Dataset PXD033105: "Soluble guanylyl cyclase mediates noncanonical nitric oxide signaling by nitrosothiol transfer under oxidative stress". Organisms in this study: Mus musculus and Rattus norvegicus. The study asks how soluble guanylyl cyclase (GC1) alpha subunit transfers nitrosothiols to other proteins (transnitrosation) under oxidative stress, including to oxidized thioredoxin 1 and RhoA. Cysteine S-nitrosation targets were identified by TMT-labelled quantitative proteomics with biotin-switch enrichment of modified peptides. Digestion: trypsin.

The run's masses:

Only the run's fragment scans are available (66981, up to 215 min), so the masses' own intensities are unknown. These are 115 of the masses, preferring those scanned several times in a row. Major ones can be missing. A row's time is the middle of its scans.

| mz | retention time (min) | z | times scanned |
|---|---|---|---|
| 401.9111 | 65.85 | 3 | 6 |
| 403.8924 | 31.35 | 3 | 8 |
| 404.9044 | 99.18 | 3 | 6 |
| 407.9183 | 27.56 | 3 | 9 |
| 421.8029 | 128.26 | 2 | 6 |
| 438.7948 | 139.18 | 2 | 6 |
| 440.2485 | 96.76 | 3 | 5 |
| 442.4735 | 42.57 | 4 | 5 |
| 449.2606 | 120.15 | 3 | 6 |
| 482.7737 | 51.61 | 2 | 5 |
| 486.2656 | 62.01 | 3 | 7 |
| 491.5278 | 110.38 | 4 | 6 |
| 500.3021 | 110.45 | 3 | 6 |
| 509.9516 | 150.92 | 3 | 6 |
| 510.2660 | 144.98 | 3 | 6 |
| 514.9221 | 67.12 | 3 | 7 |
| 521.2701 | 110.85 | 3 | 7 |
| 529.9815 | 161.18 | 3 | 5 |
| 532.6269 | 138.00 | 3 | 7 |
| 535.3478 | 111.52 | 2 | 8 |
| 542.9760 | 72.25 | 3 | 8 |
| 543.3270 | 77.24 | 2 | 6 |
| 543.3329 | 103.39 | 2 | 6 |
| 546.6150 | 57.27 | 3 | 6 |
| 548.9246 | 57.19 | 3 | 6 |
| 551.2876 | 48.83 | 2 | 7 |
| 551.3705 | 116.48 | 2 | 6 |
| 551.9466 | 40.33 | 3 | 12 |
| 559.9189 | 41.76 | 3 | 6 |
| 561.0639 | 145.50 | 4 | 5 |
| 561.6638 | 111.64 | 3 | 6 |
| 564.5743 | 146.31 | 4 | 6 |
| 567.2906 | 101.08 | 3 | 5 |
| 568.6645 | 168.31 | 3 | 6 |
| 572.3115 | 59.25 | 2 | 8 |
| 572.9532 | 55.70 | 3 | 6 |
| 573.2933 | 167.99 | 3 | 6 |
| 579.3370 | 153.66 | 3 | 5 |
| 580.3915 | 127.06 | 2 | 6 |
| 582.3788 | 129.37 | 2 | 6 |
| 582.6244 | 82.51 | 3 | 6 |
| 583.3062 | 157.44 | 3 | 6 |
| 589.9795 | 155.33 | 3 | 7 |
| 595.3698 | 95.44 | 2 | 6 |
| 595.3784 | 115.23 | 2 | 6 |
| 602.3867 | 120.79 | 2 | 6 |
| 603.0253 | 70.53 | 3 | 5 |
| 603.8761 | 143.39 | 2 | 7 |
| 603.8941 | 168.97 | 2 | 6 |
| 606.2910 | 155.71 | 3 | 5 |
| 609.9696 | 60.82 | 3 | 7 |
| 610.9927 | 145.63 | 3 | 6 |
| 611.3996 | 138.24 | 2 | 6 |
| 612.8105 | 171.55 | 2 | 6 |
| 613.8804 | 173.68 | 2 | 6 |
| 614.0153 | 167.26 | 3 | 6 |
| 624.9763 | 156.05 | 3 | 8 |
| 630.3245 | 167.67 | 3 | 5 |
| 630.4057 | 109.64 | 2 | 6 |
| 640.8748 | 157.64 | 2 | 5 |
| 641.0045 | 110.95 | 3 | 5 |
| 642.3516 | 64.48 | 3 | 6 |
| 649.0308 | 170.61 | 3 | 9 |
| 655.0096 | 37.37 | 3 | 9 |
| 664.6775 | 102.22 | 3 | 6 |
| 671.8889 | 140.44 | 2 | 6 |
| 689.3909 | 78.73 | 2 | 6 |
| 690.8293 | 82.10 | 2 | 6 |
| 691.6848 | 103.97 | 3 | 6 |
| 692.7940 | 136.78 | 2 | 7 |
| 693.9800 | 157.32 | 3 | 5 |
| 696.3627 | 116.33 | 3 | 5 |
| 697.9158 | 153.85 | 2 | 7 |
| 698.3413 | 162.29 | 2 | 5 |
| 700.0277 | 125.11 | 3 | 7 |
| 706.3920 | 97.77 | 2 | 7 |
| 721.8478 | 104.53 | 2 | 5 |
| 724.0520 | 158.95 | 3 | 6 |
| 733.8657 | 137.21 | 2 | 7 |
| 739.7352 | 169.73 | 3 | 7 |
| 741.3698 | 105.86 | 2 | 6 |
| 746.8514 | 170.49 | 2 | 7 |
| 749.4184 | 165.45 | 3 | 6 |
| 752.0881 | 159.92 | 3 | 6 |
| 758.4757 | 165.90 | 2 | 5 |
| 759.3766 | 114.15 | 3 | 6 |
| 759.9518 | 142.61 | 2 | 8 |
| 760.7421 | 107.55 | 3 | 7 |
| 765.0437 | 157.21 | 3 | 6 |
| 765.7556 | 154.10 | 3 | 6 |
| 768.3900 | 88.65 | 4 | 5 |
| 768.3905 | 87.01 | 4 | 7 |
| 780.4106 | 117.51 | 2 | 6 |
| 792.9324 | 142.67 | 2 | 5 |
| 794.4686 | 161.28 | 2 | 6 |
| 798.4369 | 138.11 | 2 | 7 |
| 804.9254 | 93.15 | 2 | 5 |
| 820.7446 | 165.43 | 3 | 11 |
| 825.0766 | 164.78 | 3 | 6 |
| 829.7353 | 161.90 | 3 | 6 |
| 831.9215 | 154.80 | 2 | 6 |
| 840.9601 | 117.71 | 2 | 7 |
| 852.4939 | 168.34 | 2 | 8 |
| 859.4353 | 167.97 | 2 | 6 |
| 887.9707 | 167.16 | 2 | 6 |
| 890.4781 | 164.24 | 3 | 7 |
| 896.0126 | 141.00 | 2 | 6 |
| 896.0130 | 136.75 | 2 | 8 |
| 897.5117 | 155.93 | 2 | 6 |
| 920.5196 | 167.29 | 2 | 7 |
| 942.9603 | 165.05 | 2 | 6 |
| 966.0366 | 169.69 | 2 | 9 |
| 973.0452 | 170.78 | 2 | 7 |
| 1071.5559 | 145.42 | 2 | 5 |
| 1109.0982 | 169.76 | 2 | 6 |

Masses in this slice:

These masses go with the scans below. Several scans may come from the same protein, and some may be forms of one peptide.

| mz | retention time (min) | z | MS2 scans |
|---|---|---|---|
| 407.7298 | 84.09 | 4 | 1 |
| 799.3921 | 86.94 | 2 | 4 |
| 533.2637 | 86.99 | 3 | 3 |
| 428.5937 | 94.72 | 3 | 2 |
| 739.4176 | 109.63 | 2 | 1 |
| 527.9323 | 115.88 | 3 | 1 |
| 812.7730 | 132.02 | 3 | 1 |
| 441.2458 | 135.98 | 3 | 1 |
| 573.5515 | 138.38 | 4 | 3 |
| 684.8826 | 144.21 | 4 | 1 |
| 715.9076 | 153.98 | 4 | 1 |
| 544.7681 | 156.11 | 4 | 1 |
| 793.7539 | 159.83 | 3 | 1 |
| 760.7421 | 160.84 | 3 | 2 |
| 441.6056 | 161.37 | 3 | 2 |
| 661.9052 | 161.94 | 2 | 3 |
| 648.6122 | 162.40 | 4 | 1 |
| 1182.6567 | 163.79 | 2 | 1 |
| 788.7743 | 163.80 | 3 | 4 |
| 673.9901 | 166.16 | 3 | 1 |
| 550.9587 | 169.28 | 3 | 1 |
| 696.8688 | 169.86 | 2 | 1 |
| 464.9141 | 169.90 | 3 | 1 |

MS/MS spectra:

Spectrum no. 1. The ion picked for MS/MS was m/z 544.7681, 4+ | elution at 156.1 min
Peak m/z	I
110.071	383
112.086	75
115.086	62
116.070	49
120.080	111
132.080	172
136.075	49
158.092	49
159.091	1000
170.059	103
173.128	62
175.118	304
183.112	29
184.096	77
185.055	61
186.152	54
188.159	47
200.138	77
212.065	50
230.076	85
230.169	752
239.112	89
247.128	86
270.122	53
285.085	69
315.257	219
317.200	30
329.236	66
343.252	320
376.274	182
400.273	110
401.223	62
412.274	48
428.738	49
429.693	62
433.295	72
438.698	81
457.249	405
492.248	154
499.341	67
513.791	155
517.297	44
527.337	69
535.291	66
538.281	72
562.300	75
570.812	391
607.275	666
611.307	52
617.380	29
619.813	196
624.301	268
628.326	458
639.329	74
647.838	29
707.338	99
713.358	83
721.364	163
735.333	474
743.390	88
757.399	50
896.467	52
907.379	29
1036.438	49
Leading candidate: [TMT6plex]-IC[Methylthio]DQWDNLGSLTHSRR (0.99)
Source protein: Alpha-actinin-4 (Actn4, Q9QXQ0, Rattus norvegicus)
Matched peaks:
175.118: y1
428.738: y7²⁺
457.249: y8²⁺
513.791: y9²⁺
570.812: y10²⁺
628.326: y11²⁺
721.364: y12²⁺
343.252: b1
492.248: b2
607.275: b3
735.333: b4
1036.438: b6
158.092: y1-NH3
401.223: y3-NH3
538.281: y4-NH3
639.329: y5-NH3
896.467: y8-NH3
562.300: y10-NH3²⁺
619.813: y11-NH3²⁺
315.257: a1
707.338: a4
230.076: int(DN)
239.112: int(TH)
110.071: Imm-H
112.086: Imm-R-NH3
159.091: Imm-W
230.169: whole tag

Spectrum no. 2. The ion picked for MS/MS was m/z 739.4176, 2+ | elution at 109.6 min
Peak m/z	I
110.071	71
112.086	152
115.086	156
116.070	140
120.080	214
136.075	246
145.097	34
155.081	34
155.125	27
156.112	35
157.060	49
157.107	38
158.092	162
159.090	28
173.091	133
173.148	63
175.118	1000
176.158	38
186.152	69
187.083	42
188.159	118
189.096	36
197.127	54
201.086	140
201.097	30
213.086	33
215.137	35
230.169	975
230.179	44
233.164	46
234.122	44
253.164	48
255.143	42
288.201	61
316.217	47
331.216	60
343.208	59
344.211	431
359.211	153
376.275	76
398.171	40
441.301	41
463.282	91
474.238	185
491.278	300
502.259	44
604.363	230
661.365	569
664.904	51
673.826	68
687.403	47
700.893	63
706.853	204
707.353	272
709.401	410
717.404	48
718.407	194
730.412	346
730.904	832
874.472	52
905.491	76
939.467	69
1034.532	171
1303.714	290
Leading candidate: [TMT6plex]-NFITAEELRR (0.99)
Source protein: Alpha-actinin-4 (Actn4, Q9QXQ0, Rattus norvegicus)
Matched peaks:
175.118: y1
331.216: y2
874.472: y7
344.211: b1
491.278: b2
604.363: b3
905.491: b6
1034.532: b7
1303.714: b9
157.107: y1-H2O
158.092: y1-NH3
687.403: b4-H2O
316.217: a1
463.282: a2
730.412: prec-H2O²⁺
730.904: prec-NH3²⁺
145.097: int(TA-CO)
155.081: int(TA-H2O)
173.091: int(TA)
197.127: int(IT-H2O)
201.086: int(AE)
215.137: int(IT)
112.086: Imm-R-NH3
120.080: Imm-F
230.169: whole tag

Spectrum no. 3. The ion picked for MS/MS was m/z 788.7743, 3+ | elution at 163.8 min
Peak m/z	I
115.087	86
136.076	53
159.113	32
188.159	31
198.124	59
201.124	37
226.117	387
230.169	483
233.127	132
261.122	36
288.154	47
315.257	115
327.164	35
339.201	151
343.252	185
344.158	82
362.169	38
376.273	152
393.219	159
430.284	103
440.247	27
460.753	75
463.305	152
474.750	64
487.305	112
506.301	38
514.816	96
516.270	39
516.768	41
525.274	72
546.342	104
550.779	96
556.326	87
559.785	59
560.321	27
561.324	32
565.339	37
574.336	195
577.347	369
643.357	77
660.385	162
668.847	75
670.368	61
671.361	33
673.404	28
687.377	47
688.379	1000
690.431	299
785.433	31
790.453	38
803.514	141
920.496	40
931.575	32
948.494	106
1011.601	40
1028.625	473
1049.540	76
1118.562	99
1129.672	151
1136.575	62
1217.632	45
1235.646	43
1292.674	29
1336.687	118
Leading candidate: [TMT6plex]-LSGSNPYTSVTPQIINSK[TMT6plex] (0.99)
Source protein: Alpha-actinin-4 (Actn4, Q9QXQ0, Rattus norvegicus)
Matched peaks:
376.273: y1
463.305: y2
577.347: y3
690.431: y4
803.514: y5
931.575: y6
1028.625: y7
514.816: y7²⁺
1129.672: y8
565.339: y8²⁺
343.252: b1
430.284: b2
487.305: b3
574.336: b4
688.379: b5
785.433: b6
948.494: b7
1049.540: b8
1136.575: b9
1235.646: b10
1336.687: b11
560.321: y3-NH3
673.404: y4-NH3
1011.601: y7-NH3
506.301: y7-NH3²⁺
556.326: b4-H2O
670.368: b5-H2O
1118.562: b9-H2O
1217.632: b10-H2O
315.257: a1
546.342: a4
660.385: a5
920.496: a7
198.124: int(PQ-CO)
201.124: int(VT)
226.117: int(PQ)
233.127: int(PY-CO)
261.122: int(PY)
288.154: int(TSV)
327.164: int(TPQ)
339.201: int(PQI)
344.158: int(PYT-H2O)
362.169: int(PYT)
440.247: int(TPQI)
136.076: Imm-Y
230.169: whole tag

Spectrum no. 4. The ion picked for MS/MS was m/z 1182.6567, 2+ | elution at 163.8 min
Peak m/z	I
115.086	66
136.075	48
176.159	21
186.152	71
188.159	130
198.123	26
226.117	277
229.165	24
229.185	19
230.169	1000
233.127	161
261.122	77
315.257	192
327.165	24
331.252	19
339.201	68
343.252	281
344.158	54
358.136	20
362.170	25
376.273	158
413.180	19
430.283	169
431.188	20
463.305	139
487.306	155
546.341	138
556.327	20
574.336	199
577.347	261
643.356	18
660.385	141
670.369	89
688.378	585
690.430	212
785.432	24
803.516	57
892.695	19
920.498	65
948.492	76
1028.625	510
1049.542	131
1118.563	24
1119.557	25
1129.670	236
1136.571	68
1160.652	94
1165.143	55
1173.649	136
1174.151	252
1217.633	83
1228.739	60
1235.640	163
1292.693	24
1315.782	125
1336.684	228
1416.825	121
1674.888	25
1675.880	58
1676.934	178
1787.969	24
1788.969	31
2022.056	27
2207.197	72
The same neutral mass as scan 3, in a different charge state and at about the same time. Shared peaks include that scan's b11, y1, y2, y3, y4, y5, y7 and y8.
Leading candidate: [TMT6plex]-LSGSNPYTSVTPQIINSK[TMT6plex] (0.99)
Source protein: Alpha-actinin-4 (Actn4, Q9QXQ0, Rattus norvegicus)
Matched peaks:
376.273: y1
463.305: y2
577.347: y3
690.430: y4
803.516: y5
1028.625: y7
1129.670: y8
1228.739: y9
1315.782: y10
1416.825: y11
1676.934: y13
2022.056: y17
343.252: b1
430.283: b2
487.306: b3
574.336: b4
688.378: b5
785.432: b6
948.492: b7
1049.542: b8
1136.571: b9
1235.640: b10
1336.684: b11
1674.888: b14
1787.969: b15
556.327: b4-H2O
670.369: b5-H2O
1118.563: b9-H2O
1217.633: b10-H2O
315.257: a1
546.341: a4
660.385: a5
920.498: a7
1173.649: prec-H2O²⁺
1174.151: prec-NH3²⁺
198.123: int(PQ-CO)
226.117: int(PQ)
233.127: int(PY-CO)
261.122: int(PY)
327.165: int(TPQ)
339.201: int(PQI)
344.158: int(PYT-H2O)
362.170: int(PYT)
136.075: Imm-Y
230.169: whole tag
1119.557: b9-H2O iso1
1788.969: b15 iso1

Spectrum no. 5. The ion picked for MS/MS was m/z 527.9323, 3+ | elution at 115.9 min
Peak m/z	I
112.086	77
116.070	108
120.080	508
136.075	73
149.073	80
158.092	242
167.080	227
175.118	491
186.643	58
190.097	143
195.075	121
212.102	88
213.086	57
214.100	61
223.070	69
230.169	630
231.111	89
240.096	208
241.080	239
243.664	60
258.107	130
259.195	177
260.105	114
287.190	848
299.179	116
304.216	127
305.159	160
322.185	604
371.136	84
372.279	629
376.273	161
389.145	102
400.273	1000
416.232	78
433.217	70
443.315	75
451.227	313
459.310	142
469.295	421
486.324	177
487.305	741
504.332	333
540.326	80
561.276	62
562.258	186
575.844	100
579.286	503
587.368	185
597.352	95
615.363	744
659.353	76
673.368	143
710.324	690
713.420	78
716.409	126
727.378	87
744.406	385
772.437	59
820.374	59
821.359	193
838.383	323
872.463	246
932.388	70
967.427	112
Leading candidate: [TMT6plex]-GISQEQMQEFR (0.99)
Source protein: Alpha-actinin-4 (Actn4, Q9QXQ0, Rattus norvegicus)
Matched peaks:
175.118: y1
322.185: y2
451.227: y3
579.286: y4
710.324: y5
838.383: y6
967.427: y7
287.190: b1
400.273: b2
487.305: b3
615.363: b4
744.406: b5
872.463: b6
158.092: y1-NH3
305.159: y2-NH3
433.217: y3-H2O
561.276: y4-H2O
562.258: y4-NH3
820.374: y6-H2O
821.359: y6-NH3
469.295: b3-H2O
597.352: b4-H2O
727.378: b5-NH3
259.195: a1
372.279: a2
459.310: a3
587.368: a4
716.409: a5
240.096: int(QE-H2O)
258.107: int(QE)
260.105: int(QM)
371.136: int(EQM-H2O)
389.145: int(EQM)
112.086: Imm-R-NH3
120.080: Imm-F
230.169: whole tag

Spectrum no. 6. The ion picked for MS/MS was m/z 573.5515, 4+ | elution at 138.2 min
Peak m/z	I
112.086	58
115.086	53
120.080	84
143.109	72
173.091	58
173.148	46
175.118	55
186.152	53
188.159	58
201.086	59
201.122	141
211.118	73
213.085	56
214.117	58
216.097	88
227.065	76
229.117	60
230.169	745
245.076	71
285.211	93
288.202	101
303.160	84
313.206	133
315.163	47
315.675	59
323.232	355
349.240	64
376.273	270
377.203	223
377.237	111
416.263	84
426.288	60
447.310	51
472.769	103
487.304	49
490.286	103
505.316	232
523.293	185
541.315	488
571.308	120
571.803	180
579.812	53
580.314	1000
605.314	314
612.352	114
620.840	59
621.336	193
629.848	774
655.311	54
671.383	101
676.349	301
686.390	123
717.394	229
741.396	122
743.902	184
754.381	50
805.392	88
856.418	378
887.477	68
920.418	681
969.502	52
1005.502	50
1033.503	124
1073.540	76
Leading candidate: [TMT6plex]-M[Oxidation]LDAEDIVNTARPDEK[TMT6plex] (0.99)
Source protein: Alpha-actinin-4 (Actn4, Q9QXQ0, Rattus norvegicus)
Matched peaks:
376.273: y1
505.316: y2
717.394: y4
472.769: y6²⁺
523.293: y7²⁺
580.314: y8²⁺
629.848: y9²⁺
686.390: y10²⁺
743.902: y11²⁺
377.203: b1
490.286: b2
605.314: b3
676.349: b4
805.392: b5
920.418: b6
1033.503: b7
487.304: y2-H2O
571.308: y8-H2O²⁺
571.803: y8-NH3²⁺
620.840: y9-H2O²⁺
621.336: y9-NH3²⁺
426.288: b2-CH4SO
541.315: b3-CH4SO
612.352: b4-CH4SO
741.396: b5-CH4SO
856.418: b6-CH4SO
969.502: b7-CH4SO
1005.502: a7
173.091: int(TA)
201.086: int(AE)
201.122: int(LD-CO)
213.085: int(PD)
214.117: int(VN)
216.097: int(NT)
227.065: int(ED-H2O)
229.117: int(LD)
245.076: int(ED)
315.163: int(VNT)
112.086: Imm-R-NH3
230.169: whole tag

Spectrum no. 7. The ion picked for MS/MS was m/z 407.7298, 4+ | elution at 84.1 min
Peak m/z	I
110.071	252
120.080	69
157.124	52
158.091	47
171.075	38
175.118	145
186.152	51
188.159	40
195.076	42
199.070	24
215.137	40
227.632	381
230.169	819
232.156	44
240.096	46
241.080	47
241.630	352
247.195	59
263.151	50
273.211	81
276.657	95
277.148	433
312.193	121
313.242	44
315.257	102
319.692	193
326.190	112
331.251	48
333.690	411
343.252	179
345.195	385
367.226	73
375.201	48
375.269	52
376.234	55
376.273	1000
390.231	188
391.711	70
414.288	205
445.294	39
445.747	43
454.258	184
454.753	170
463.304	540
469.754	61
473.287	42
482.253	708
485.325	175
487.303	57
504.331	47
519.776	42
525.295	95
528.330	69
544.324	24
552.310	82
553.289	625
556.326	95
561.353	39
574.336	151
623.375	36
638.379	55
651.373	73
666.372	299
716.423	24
Leading candidate: [TMT6plex]-DHALLEEQSK[TMT6plex] (0.99)
Source protein: Alpha-actinin-4 (Actn4, Q9QXQ0, Rattus norvegicus)
Matched peaks:
376.273: y1
463.304: y2
232.156: y2²⁺
345.195: b1
482.253: b2
241.630: b2²⁺
553.289: b3
277.148: b3²⁺
666.372: b4
333.690: b4²⁺
390.231: b5²⁺
454.753: b6²⁺
445.294: y2-H2O
574.336: y3-NH3
445.747: b6-H2O²⁺
454.258: a2
525.295: a3
638.379: a4
110.071: Imm-H
230.169: whole tag

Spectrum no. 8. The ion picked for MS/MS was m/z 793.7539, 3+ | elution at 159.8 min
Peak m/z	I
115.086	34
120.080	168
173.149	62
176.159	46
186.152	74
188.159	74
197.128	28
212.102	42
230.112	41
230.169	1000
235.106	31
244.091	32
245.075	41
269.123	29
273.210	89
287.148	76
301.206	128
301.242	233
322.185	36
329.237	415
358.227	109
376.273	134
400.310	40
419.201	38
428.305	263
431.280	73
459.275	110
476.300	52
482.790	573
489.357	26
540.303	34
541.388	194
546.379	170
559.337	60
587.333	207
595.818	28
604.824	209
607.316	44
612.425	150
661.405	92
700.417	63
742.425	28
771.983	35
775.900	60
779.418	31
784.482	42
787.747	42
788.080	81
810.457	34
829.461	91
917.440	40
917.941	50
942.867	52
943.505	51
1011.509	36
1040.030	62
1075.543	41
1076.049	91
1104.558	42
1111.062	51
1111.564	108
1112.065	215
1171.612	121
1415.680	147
Leading candidate: [TMT6plex]-AGTQIENIDEDFRDGLK[TMT6plex] (0.99)
Source protein: Alpha-actinin-4 (Actn4, Q9QXQ0, Rattus norvegicus)
Matched peaks:
376.273: y1
489.357: y2
546.379: y3
661.405: y4
482.790: y6²⁺
540.303: y7²⁺
604.824: y8²⁺
775.900: y11²⁺
1011.509: y15²⁺
1040.030: y16²⁺
301.206: b1
358.227: b2
459.275: b3
587.333: b4
700.417: b5
829.461: b6
943.505: b7
1171.612: b9
1415.680: b11
917.440: b14²⁺
595.818: y8-H2O²⁺
273.210: a1
431.280: a3
559.337: a4
787.747: prec-H2O³⁺
788.080: prec-NH3³⁺
212.102: int(TQ-H2O)
230.112: int(TQ)
244.091: int(EN)
245.075: int(DE)
419.201: int(DFR)
120.080: Imm-F
230.169: whole tag
917.941: b14²⁺ iso1

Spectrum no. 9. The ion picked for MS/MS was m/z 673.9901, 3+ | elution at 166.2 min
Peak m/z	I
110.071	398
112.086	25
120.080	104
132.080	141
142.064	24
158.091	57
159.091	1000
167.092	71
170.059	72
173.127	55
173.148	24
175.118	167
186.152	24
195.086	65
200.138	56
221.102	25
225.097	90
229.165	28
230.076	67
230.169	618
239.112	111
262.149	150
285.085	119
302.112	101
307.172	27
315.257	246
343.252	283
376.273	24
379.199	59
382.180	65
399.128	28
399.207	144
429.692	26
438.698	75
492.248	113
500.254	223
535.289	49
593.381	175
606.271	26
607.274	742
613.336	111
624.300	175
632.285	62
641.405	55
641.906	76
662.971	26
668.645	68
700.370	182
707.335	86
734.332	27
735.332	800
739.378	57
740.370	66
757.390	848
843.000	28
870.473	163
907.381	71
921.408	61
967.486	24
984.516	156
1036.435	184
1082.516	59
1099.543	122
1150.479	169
Compared with scan 1, this peptide measures about 156.09 Da lighter. The peaks in common include that scan's b1, b2, b3, b4, b6 and y1. Shifted by that mass, divided by the ion's charge: scan 1's y8²⁺ to 379.199 (y7²⁺ here).
Leading candidate: [TMT6plex]-IC[Methylthio]DQWDNLGSLTHSR (0.99)
Source protein: Alpha-actinin-4 (Actn4, Q9QXQ0, Rattus norvegicus)
Matched peaks:
175.118: y1
262.149: y2
399.207: y3
500.254: y4
613.336: y5
307.172: y5²⁺
700.370: y6
757.390: y7
379.199: y7²⁺
870.473: y8
984.516: y9
1099.543: y10
707.335: y12²⁺
343.252: b1
492.248: b2
607.274: b3
735.332: b4
921.408: b5
1036.435: b6
1150.479: b7
158.091: y1-NH3
382.180: y3-NH3
739.378: y7-H2O
740.370: y7-NH3
967.486: y9-NH3
1082.516: y10-NH3
315.257: a1
221.102: int(TH-H2O)
225.097: int(HS)
230.076: int(DN)
239.112: int(TH)
302.112: int(WD)
110.071: Imm-H
112.086: Imm-R-NH3
159.091: Imm-W
230.169: whole tag

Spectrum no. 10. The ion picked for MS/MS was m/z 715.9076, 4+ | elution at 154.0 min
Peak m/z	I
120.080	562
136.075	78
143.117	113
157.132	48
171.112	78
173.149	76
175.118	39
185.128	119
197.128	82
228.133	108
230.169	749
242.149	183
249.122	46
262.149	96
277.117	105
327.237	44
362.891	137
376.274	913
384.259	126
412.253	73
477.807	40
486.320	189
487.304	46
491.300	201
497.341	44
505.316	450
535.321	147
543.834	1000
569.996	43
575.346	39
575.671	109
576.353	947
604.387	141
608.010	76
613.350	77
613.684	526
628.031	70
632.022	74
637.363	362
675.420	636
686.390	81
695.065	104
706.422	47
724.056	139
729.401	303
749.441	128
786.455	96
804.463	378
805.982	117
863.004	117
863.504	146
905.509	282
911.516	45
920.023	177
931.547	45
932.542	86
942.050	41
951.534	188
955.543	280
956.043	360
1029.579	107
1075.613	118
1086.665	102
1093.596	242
Leading candidate: [TMT6plex]-LRK[TMT6plex]DDPVTNLNNAFEVAEK[TMT6plex] (0.99)
Source protein: Alpha-actinin-4 (Actn4, Q9QXQ0, Rattus norvegicus)
Matched peaks:
376.274: y1
505.316: y2
576.353: y3
675.420: y4
804.463: y5
951.534: y6
486.320: b4²⁺
1086.665: b5
543.834: b5²⁺
362.891: b5³⁺
749.441: b9²⁺
805.982: b10²⁺
863.004: b11²⁺
575.671: b11³⁺
920.023: b12²⁺
613.684: b12³⁺
955.543: b13²⁺
637.363: b13³⁺
686.390: b14³⁺
1093.596: b15²⁺
729.401: b15³⁺
487.304: y2-H2O
786.455: y5-H2O
477.807: b4-NH3²⁺
535.321: b5-NH3²⁺
911.516: b12-NH3²⁺
143.117: int(VA-CO)
171.112: int(VA)
197.128: int(PV)
228.133: int(NL)
249.122: int(FE-CO)
277.117: int(FE)
120.080: Imm-F
230.169: whole tag
863.504: b11²⁺ iso1
956.043: b13²⁺ iso1

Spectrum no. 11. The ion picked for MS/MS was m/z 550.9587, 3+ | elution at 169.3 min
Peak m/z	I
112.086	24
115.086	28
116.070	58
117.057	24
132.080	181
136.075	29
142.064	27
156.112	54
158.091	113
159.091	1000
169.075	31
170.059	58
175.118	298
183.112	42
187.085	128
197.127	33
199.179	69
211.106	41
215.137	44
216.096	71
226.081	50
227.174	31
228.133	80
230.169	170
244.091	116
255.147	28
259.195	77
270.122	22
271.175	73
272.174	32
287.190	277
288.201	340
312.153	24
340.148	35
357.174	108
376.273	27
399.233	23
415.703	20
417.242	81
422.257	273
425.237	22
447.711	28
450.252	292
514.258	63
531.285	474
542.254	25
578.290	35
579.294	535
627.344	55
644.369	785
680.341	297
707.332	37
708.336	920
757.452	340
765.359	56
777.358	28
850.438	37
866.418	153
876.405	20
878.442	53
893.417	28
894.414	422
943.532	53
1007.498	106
Leading candidate: [TMT6plex]-GYEEWLLNEIR (0.99)
Source protein: Alpha-actinin-4 (Actn4, Q9QXQ0, Rattus norvegicus) (or a close relative)
Matched peaks:
175.118: y1
288.201: y2
417.242: y3
531.285: y4
644.369: y5
757.452: y6
943.532: y7
287.190: b1
450.252: b2
579.294: b3
708.336: b4
894.414: b5
1007.498: b6
158.091: y1-NH3
271.175: y2-NH3
399.233: y3-H2O
514.258: y4-NH3
627.344: y5-NH3
876.405: b5-H2O
259.195: a1
422.257: a2
680.341: a4
866.418: a5
199.179: int(LL-CO)
216.096: int(NE-CO)
226.081: int(NE-H2O)
227.174: int(LL)
228.133: int(LN)
244.091: int(NE)
357.174: int(LNE)
112.086: Imm-R-NH3
136.075: Imm-Y
159.091: Imm-W
230.169: whole tag

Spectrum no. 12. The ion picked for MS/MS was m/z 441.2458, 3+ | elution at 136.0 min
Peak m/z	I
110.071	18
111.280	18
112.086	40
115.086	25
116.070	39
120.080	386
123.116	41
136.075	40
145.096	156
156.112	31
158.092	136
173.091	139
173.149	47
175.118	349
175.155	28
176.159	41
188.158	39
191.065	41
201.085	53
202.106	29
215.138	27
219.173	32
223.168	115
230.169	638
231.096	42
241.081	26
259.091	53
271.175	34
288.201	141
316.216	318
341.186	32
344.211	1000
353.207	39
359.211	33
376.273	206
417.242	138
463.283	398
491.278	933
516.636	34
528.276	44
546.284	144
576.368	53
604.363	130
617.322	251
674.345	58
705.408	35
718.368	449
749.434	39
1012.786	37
Relative to scan 2, the neutral mass is about 156.11 Da lighter. Recurring here: scan 2's b1, b2, b3 and y1. Moved by the same mass: scan 2's y7 to 718.368 (y6 here).
Leading candidate: [TMT6plex]-NFITAEELR (0.99)
Source protein: Alpha-actinin-4 (Actn4, Q9QXQ0, Rattus norvegicus)
Matched peaks:
175.118: y1
288.201: y2
417.242: y3
546.284: y4
617.322: y5
718.368: y6
344.211: b1
491.278: b2
604.363: b3
705.408: b4
158.092: y1-NH3
271.175: y2-NH3
528.276: y4-H2O
316.216: a1
463.283: a2
576.368: a3
145.096: int(TA-CO)
173.091: int(TA)
201.085: int(AE)
215.138: int(IT)
231.096: int(EE-CO)
241.081: int(EE-H2O)
259.091: int(EE)
112.086: Imm-R-NH3
120.080: Imm-F
230.169: whole tag

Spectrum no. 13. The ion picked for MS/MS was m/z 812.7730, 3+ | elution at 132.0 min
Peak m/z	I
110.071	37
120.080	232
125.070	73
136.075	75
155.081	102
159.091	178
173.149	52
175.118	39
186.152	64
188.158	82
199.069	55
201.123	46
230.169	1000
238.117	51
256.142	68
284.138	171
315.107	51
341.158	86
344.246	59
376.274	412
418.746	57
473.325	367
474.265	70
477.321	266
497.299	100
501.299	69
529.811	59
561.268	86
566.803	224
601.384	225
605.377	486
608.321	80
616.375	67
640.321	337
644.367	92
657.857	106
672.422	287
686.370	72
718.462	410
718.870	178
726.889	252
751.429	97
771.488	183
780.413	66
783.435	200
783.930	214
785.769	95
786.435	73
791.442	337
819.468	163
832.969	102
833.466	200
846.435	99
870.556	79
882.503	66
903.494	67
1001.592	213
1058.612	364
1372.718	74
Leading candidate: [TMT6plex]-RQFASQANM[Oxidation]VGPWIQTK[TMT6plex] (0.99)
Source protein: Alpha-actinin-4 (Actn4, Q9QXQ0, Rattus norvegicus)
Matched peaks:
376.274: y1
477.321: y2
605.377: y3
718.462: y4
1001.592: y6
501.299: y6²⁺
1058.612: y7
529.811: y7²⁺
819.468: b5
474.265: b6²⁺
566.803: b8²⁺
640.321: b9²⁺
497.299: b2-NH3
644.367: b3-NH3
791.442: prec-CH4SO³⁺
341.158: int(GPW)
120.080: Imm-F
159.091: Imm-W
230.169: whole tag

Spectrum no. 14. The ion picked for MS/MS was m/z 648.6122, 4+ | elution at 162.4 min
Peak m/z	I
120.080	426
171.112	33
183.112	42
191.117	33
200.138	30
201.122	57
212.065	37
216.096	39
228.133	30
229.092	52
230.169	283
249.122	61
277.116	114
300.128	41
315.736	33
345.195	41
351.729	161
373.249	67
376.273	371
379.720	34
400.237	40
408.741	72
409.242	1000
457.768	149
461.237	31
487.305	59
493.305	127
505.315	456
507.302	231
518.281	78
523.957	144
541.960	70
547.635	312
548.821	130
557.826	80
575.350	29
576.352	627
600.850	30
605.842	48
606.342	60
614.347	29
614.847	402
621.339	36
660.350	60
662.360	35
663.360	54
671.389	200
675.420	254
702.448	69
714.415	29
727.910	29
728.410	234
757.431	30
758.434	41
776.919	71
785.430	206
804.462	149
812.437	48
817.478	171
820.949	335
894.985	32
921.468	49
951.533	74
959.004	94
Compared with scan 10, this peptide measures about 269.18 Da lighter. Recurring here: scan 10's y1, y2, y3, y4, y5 and y6. Moved by the same mass, divided by the ion's charge: that scan's b4²⁺ to 351.729 (b2²⁺ here), b5 to 817.478 (b3 here), b5²⁺ to 409.242 (b3²⁺ here), b9²⁺ to 614.847 (b7²⁺ here), b10²⁺ to 671.389 (b8²⁺ here).
Leading candidate: [TMT6plex]-K[TMT6plex]DDPVTNLNNAFEVAEK[TMT6plex] (0.99)
Source protein: Alpha-actinin-4 (Actn4, Q9QXQ0, Rattus norvegicus)
Matched peaks:
376.273: y1
505.315: y2
576.352: y3
675.420: y4
804.462: y5
951.533: y6
702.448: b2
351.729: b2²⁺
817.478: b3
409.242: b3²⁺
457.768: b4²⁺
507.302: b5²⁺
557.826: b6²⁺
614.847: b7²⁺
671.389: b8²⁺
728.410: b9²⁺
785.430: b10²⁺
820.949: b11²⁺
959.004: b13²⁺
487.305: y2-H2O
400.237: b3-H2O²⁺
548.821: b6-H2O²⁺
605.842: b7-H2O²⁺
776.919: b10-NH3²⁺
812.437: b11-NH3²⁺
171.112: int(VA)
183.112: int(VT-H2O)
200.138: int(NL-CO)
201.122: int(VT)
216.096: int(TN)
228.133: int(NL)
229.092: int(NN)
249.122: int(FE-CO)
277.116: int(FE)
300.128: int(NNA)
120.080: Imm-F
230.169: whole tag
606.342: b7-H2O²⁺ iso1

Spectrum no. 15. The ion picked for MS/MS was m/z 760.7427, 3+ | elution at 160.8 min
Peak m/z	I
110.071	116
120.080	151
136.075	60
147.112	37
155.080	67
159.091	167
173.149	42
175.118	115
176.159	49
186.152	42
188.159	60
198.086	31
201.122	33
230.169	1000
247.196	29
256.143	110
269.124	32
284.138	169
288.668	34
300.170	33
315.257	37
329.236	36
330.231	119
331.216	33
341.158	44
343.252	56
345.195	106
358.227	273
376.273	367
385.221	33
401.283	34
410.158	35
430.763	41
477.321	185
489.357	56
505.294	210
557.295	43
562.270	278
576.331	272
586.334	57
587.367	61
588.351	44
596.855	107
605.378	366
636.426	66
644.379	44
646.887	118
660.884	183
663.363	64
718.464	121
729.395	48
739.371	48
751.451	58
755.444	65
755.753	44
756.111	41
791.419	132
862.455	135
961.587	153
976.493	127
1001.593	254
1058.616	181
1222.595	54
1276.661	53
Against scan 13, the neutral mass is about 156.09 Da lighter. Recurring here: that scan's y1, y2, y3, y4, y6 and y7. Shifted by that mass: that scan's b5 to 663.363 (b4 here).
Leading candidate: [TMT6plex]-QFASQANM[Oxidation]VGPWIQTK[TMT6plex] (0.99)
Source protein: Alpha-actinin-4 (Actn4, Q9QXQ0, Rattus norvegicus)
Matched peaks:
376.273: y1
477.321: y2
605.378: y3
718.464: y4
1001.593: y6
1058.616: y7
358.227: b1
505.294: b2
576.331: b3
663.363: b4
791.419: b5
862.455: b6
976.493: b7
1222.595: b9
587.367: y3-H2O
588.351: y3-NH3
330.231: a1
155.080: int(GP)
256.143: int(PW-CO)
284.138: int(PW)
300.170: int(WI)
341.158: int(GPW)
120.080: Imm-F
159.091: Imm-W
230.169: whole tag

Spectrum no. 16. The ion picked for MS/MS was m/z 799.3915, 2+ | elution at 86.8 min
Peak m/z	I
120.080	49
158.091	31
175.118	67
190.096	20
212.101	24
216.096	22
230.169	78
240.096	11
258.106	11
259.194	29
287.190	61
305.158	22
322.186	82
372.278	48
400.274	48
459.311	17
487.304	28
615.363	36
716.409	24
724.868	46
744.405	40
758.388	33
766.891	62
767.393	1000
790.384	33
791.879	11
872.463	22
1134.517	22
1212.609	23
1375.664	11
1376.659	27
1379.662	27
Compared with scan 5, this peptide measures about 15.99 Da heavier. The peaks in common include that scan's b1, b2, b3, b4, b5, b6, y1 and y2.
Leading candidate: [TMT6plex]-GISQEQM[Oxidation]QEFR (0.99)
Source protein: Alpha-actinin-4 (Actn4, Q9QXQ0, Rattus norvegicus)
Matched peaks:
175.118: y1
322.186: y2
287.190: b1
400.274: b2
487.304: b3
615.363: b4
744.405: b5
872.463: b6
158.091: y1-NH3
305.158: y2-NH3
1134.517: y9-CH4SO
259.194: a1
372.278: a2
459.311: a3
716.409: a5
767.393: prec-CH4SO²⁺
790.384: prec-H2O²⁺
120.080: Imm-F
230.169: whole tag

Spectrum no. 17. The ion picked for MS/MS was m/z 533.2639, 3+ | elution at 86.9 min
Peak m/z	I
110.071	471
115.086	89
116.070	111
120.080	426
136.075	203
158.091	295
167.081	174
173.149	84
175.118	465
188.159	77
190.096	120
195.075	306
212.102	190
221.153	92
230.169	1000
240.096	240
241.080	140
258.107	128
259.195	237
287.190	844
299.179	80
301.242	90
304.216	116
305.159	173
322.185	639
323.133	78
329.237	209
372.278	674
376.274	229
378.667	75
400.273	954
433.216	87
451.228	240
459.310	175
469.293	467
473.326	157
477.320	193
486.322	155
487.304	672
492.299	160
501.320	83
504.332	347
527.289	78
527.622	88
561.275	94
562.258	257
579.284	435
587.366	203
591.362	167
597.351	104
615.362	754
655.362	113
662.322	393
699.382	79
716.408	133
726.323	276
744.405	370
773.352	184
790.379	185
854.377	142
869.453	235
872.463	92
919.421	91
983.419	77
The same neutral mass as scan 16, at another charge and at about the same time. Shared peaks include scan 16's b1, b2, b3, b4, b5, b6, y1 and y2.
Leading candidate: [TMT6plex]-GISQEQM[Oxidation]QEFR (0.99)
Source protein: Alpha-actinin-4 (Actn4, Q9QXQ0, Rattus norvegicus)
Matched peaks:
175.118: y1
322.185: y2
451.228: y3
579.284: y4
726.323: y5
854.377: y6
983.419: y7
287.190: b1
400.273: b2
487.304: b3
615.362: b4
744.405: b5
872.463: b6
158.091: y1-NH3
305.159: y2-NH3
433.216: y3-H2O
561.275: y4-H2O
562.258: y4-NH3
662.322: y5-CH4SO
790.379: y6-CH4SO
919.421: y7-CH4SO
469.293: b3-H2O
597.351: b4-H2O
259.195: a1
372.278: a2
459.310: a3
587.366: a4
716.408: a5
240.096: int(QE-H2O)
258.107: int(QE)
120.080: Imm-F
230.169: whole tag

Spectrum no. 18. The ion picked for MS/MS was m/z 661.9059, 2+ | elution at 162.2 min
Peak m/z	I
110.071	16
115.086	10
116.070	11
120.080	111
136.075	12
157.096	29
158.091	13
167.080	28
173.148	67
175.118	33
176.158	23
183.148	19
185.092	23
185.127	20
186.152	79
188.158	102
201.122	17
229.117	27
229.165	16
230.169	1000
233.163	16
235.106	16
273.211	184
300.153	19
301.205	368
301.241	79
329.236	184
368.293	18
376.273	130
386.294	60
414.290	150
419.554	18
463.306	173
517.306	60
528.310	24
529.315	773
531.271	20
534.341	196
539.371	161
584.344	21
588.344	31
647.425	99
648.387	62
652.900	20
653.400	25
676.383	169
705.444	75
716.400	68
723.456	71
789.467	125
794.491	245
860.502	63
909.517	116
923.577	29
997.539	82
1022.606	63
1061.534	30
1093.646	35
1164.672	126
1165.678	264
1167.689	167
Leading candidate: [TMT6plex]-ALDFIASK[TMT6plex] (0.99)
Source protein: Alpha-actinin-4 (Actn4, Q9QXQ0, Rattus norvegicus) (or a close relative)
Matched peaks:
376.273: y1
463.306: y2
534.341: y3
647.425: y4
794.491: y5
909.517: y6
1022.606: y7
301.205: b1
414.290: b2
529.315: b3
676.383: b4
789.467: b5
860.502: b6
273.211: a1
386.294: a2
648.387: a4
652.900: prec-H2O²⁺
185.127: int(IA)
201.122: int(LD-CO)
229.117: int(LD)
120.080: Imm-F
230.169: whole tag
653.400: prec-H2O²⁺ iso1

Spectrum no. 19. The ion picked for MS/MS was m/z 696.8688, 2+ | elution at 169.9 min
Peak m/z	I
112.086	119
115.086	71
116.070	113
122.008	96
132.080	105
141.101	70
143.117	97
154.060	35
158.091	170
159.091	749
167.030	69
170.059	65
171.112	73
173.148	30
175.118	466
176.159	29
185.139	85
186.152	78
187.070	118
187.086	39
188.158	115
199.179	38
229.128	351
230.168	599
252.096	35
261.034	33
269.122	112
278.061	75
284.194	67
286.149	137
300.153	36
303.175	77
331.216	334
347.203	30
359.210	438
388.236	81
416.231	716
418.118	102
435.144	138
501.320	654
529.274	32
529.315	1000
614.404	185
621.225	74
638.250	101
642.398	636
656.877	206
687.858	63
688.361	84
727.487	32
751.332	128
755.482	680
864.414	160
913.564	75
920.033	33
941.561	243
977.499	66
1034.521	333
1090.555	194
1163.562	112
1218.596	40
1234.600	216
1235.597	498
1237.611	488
Leading candidate: [TMT6plex]-EGLLLWC[Methylthio]QR (0.99)
Source protein: Alpha-actinin-4 (Actn4, Q9QXQ0, Rattus norvegicus) (or a close relative)
Matched peaks:
175.118: y1
303.175: y2
638.250: y4
751.332: y5
864.414: y6
977.499: y7
1034.521: y8
359.210: b1
416.231: b2
529.315: b3
642.398: b4
755.482: b5
941.561: b6
1090.555: b7
158.091: y1-NH3
286.149: y2-NH3
435.144: y3-NH3
621.225: y4-NH3
331.216: a1
388.236: a2
501.320: a3
614.404: a4
727.487: a5
913.564: a6
687.858: prec-H2O²⁺
143.117: int(GL-CO)
171.112: int(GL)
278.061: int(C[Methylthio]Q)
284.194: int(GLL)
112.086: Imm-R-NH3
159.091: Imm-W
230.168: whole tag
688.361: prec-H2O²⁺ iso1

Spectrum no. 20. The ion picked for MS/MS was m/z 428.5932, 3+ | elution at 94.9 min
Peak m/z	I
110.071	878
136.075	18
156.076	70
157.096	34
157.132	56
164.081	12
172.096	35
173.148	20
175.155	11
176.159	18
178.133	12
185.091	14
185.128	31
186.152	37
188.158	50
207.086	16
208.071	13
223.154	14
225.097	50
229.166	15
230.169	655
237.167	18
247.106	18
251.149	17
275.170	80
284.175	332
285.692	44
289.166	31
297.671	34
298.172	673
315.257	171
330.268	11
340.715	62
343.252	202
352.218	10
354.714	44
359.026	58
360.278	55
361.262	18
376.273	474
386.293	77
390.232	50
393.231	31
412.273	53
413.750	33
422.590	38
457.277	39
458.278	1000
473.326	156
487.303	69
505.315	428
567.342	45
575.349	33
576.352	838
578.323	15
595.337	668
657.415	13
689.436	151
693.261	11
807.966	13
Leading candidate: [TMT6plex]-LDHLAEK[TMT6plex] (0.99)
Source protein: Alpha-actinin-4 (Actn4, Q9QXQ0, Rattus norvegicus) (or a close relative)
Matched peaks:
376.273: y1
505.315: y2
576.352: y3
689.436: y4
413.750: y5²⁺
343.252: b1
458.278: b2
595.337: b3
298.172: b3²⁺
354.714: b4²⁺
390.232: b5²⁺
487.303: y2-H2O
289.166: b3-H2O²⁺
315.257: a1
567.342: a3
422.590: prec-H2O³⁺
157.132: int(LA-CO)
185.128: int(LA)
223.154: int(HL-CO)
251.149: int(HL)
110.071: Imm-H
230.169: whole tag

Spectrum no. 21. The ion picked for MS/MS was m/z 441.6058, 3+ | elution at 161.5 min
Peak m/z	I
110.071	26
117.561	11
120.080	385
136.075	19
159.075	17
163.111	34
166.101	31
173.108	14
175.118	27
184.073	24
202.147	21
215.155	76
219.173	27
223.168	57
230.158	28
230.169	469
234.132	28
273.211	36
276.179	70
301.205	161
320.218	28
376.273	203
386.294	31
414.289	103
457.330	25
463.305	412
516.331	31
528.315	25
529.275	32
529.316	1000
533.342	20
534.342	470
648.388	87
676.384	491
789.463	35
Same neutral mass as scan 18, in a different charge state. Recurring here: that scan's b1, b2, b3, b4, b5, y1, y2 and y3.
Leading candidate: [TMT6plex]-ALDFIASK[TMT6plex] (0.99)
Source protein: Alpha-actinin-4 (Actn4, Q9QXQ0, Rattus norvegicus) (or a close relative)
Matched peaks:
376.273: y1
463.305: y2
534.342: y3
301.205: b1
414.289: b2
529.316: b3
676.384: b4
789.463: b5
516.331: y3-H2O
273.211: a1
386.294: a2
648.388: a4
159.075: int(AS)
120.080: Imm-F
230.169: whole tag

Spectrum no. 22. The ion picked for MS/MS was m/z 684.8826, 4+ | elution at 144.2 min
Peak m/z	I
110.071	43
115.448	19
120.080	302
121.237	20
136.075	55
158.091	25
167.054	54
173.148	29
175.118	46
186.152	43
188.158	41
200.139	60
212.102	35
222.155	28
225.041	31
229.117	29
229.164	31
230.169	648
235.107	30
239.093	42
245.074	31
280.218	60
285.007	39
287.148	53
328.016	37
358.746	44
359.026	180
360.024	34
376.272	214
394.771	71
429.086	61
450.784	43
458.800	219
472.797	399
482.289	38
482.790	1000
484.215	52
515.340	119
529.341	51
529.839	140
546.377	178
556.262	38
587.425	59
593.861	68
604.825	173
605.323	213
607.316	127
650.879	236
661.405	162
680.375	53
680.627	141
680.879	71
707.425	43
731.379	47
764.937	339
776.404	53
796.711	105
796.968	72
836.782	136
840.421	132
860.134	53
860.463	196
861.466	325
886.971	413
Against scan 8, this peptide measures about 357.26 Da heavier. Shared peaks include scan 8's y1, y3, y4, y6²⁺ and y8²⁺.
Leading candidate: [TMT6plex]-K[TMT6plex]AGTQIENIDEDFRDGLK[TMT6plex] (0.99)
Source protein: Alpha-actinin-4 (Actn4, Q9QXQ0, Rattus norvegicus)
Matched peaks:
376.272: y1
546.377: y3
661.405: y4
482.790: y6²⁺
604.825: y8²⁺
840.421: y12²⁺
587.425: b1
472.797: b5²⁺
529.341: b6²⁺
593.861: b7²⁺
650.879: b8²⁺
707.425: b9²⁺
764.937: b10²⁺
886.971: b12²⁺
680.375: prec-H2O⁴⁺
680.627: prec-NH3⁴⁺
229.117: int(ID)
245.074: int(DE)
120.080: Imm-F
230.169: whole tag
605.323: y8²⁺ iso1
680.879: prec-NH3⁴⁺ iso1

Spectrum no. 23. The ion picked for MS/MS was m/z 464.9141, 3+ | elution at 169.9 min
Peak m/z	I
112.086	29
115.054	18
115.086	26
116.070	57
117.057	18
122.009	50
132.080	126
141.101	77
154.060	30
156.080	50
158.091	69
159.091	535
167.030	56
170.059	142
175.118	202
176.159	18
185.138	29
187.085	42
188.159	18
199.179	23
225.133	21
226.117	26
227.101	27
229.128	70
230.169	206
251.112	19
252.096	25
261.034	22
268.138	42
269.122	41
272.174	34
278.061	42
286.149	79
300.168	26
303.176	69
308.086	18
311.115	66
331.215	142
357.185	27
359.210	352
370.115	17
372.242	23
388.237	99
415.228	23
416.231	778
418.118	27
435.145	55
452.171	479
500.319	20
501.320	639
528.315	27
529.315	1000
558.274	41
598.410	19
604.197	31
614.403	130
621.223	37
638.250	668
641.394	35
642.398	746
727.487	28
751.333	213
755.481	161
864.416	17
The same neutral mass as scan 19, at another charge and at about the same time. Recurring here: scan 19's b3, b4, b5, y1, y2, y4, y5 and y6.
Leading candidate: [TMT6plex]-EGLLLWC[Methylthio]QR (0.99)
Source protein: Alpha-actinin-4 (Actn4, Q9QXQ0, Rattus norvegicus) (or a close relative)
Matched peaks:
175.118: y1
303.176: y2
452.171: y3
638.250: y4
751.333: y5
864.416: y6
359.210: b1
416.231: b2
529.315: b3
642.398: b4
755.481: b5
158.091: y1-NH3
286.149: y2-NH3
435.145: y3-NH3
621.223: y4-NH3
311.115: y4-NH3²⁺
331.215: a1
388.237: a2
501.320: a3
614.403: a4
727.487: a5
272.174: int(LW-CO)
278.061: int(C[Methylthio]Q)
300.168: int(LW)
112.086: Imm-R-NH3
159.091: Imm-W
230.169: whole tag

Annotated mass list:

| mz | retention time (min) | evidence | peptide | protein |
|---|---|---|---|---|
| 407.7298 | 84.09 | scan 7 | [TMT6plex]-DHALLEEQSK[TMT6plex] | Actn4 |
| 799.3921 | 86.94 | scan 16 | [TMT6plex]-GISQEQM[Oxidation]QEFR | Actn4 |
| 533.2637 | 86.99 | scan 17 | [TMT6plex]-GISQEQM[Oxidation]QEFR | Actn4 |
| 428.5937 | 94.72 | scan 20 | [TMT6plex]-LDHLAEK[TMT6plex] | Actn4 (or a close relative) |
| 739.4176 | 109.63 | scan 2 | [TMT6plex]-NFITAEELRR | Actn4 |
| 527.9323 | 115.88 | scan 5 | [TMT6plex]-GISQEQMQEFR | Actn4 |
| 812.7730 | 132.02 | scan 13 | [TMT6plex]-RQFASQANM[Oxidation]VGPWIQTK[TMT6plex] | Actn4 |
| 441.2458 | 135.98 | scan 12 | [TMT6plex]-NFITAEELR | Actn4 |
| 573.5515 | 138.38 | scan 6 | [TMT6plex]-M[Oxidation]LDAEDIVNTARPDEK[TMT6plex] | Actn4 |
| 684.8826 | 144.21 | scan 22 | [TMT6plex]-K[TMT6plex]AGTQIENIDEDFRDGLK[TMT6plex] | Actn4 |
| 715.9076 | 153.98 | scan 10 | [TMT6plex]-LRK[TMT6plex]DDPVTNLNNAFEVAEK[TMT6plex] | Actn4 |
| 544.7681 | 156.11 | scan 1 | [TMT6plex]-IC[Methylthio]DQWDNLGSLTHSRR | Actn4 |
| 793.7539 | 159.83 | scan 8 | [TMT6plex]-AGTQIENIDEDFRDGLK[TMT6plex] | Actn4 |
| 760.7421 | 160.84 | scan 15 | [TMT6plex]-QFASQANM[Oxidation]VGPWIQTK[TMT6plex] | Actn4 |
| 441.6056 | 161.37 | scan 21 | [TMT6plex]-ALDFIASK[TMT6plex] | Actn4 (or a close relative) |
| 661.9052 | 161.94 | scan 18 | [TMT6plex]-ALDFIASK[TMT6plex] | Actn4 (or a close relative) |
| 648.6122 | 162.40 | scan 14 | [TMT6plex]-K[TMT6plex]DDPVTNLNNAFEVAEK[TMT6plex] | Actn4 |
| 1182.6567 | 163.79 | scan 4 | [TMT6plex]-LSGSNPYTSVTPQIINSK[TMT6plex] | Actn4 |
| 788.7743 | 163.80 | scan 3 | [TMT6plex]-LSGSNPYTSVTPQIINSK[TMT6plex] | Actn4 |
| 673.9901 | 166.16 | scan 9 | [TMT6plex]-IC[Methylthio]DQWDNLGSLTHSR | Actn4 |
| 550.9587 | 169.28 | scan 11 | [TMT6plex]-GYEEWLLNEIR | Actn4 (or a close relative) |
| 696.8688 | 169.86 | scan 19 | [TMT6plex]-EGLLLWC[Methylthio]QR | Actn4 (or a close relative) |
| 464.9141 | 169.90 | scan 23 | [TMT6plex]-EGLLLWC[Methylthio]QR | Actn4 (or a close relative) |

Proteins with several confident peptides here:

- Scans 1, 2, 3, 4, 5, 6, 7, 8, 9, 10, 11, 12, 13, 14, 15, 16, 17, 18, 19, 20, 21, 22 and 23: 18 peptides of Alpha-actinin-4 (Actn4, Q9QXQ0, Rattus norvegicus). These scans cover residues 66-83, 115-122, 167-175, 215-233, 240-255, 396-406, 411-417, 498-513, 605-622, 634-643, 652-668, 761-771 and 860-869 of its 911 residues. 4 of the peptides could also come from a close relative.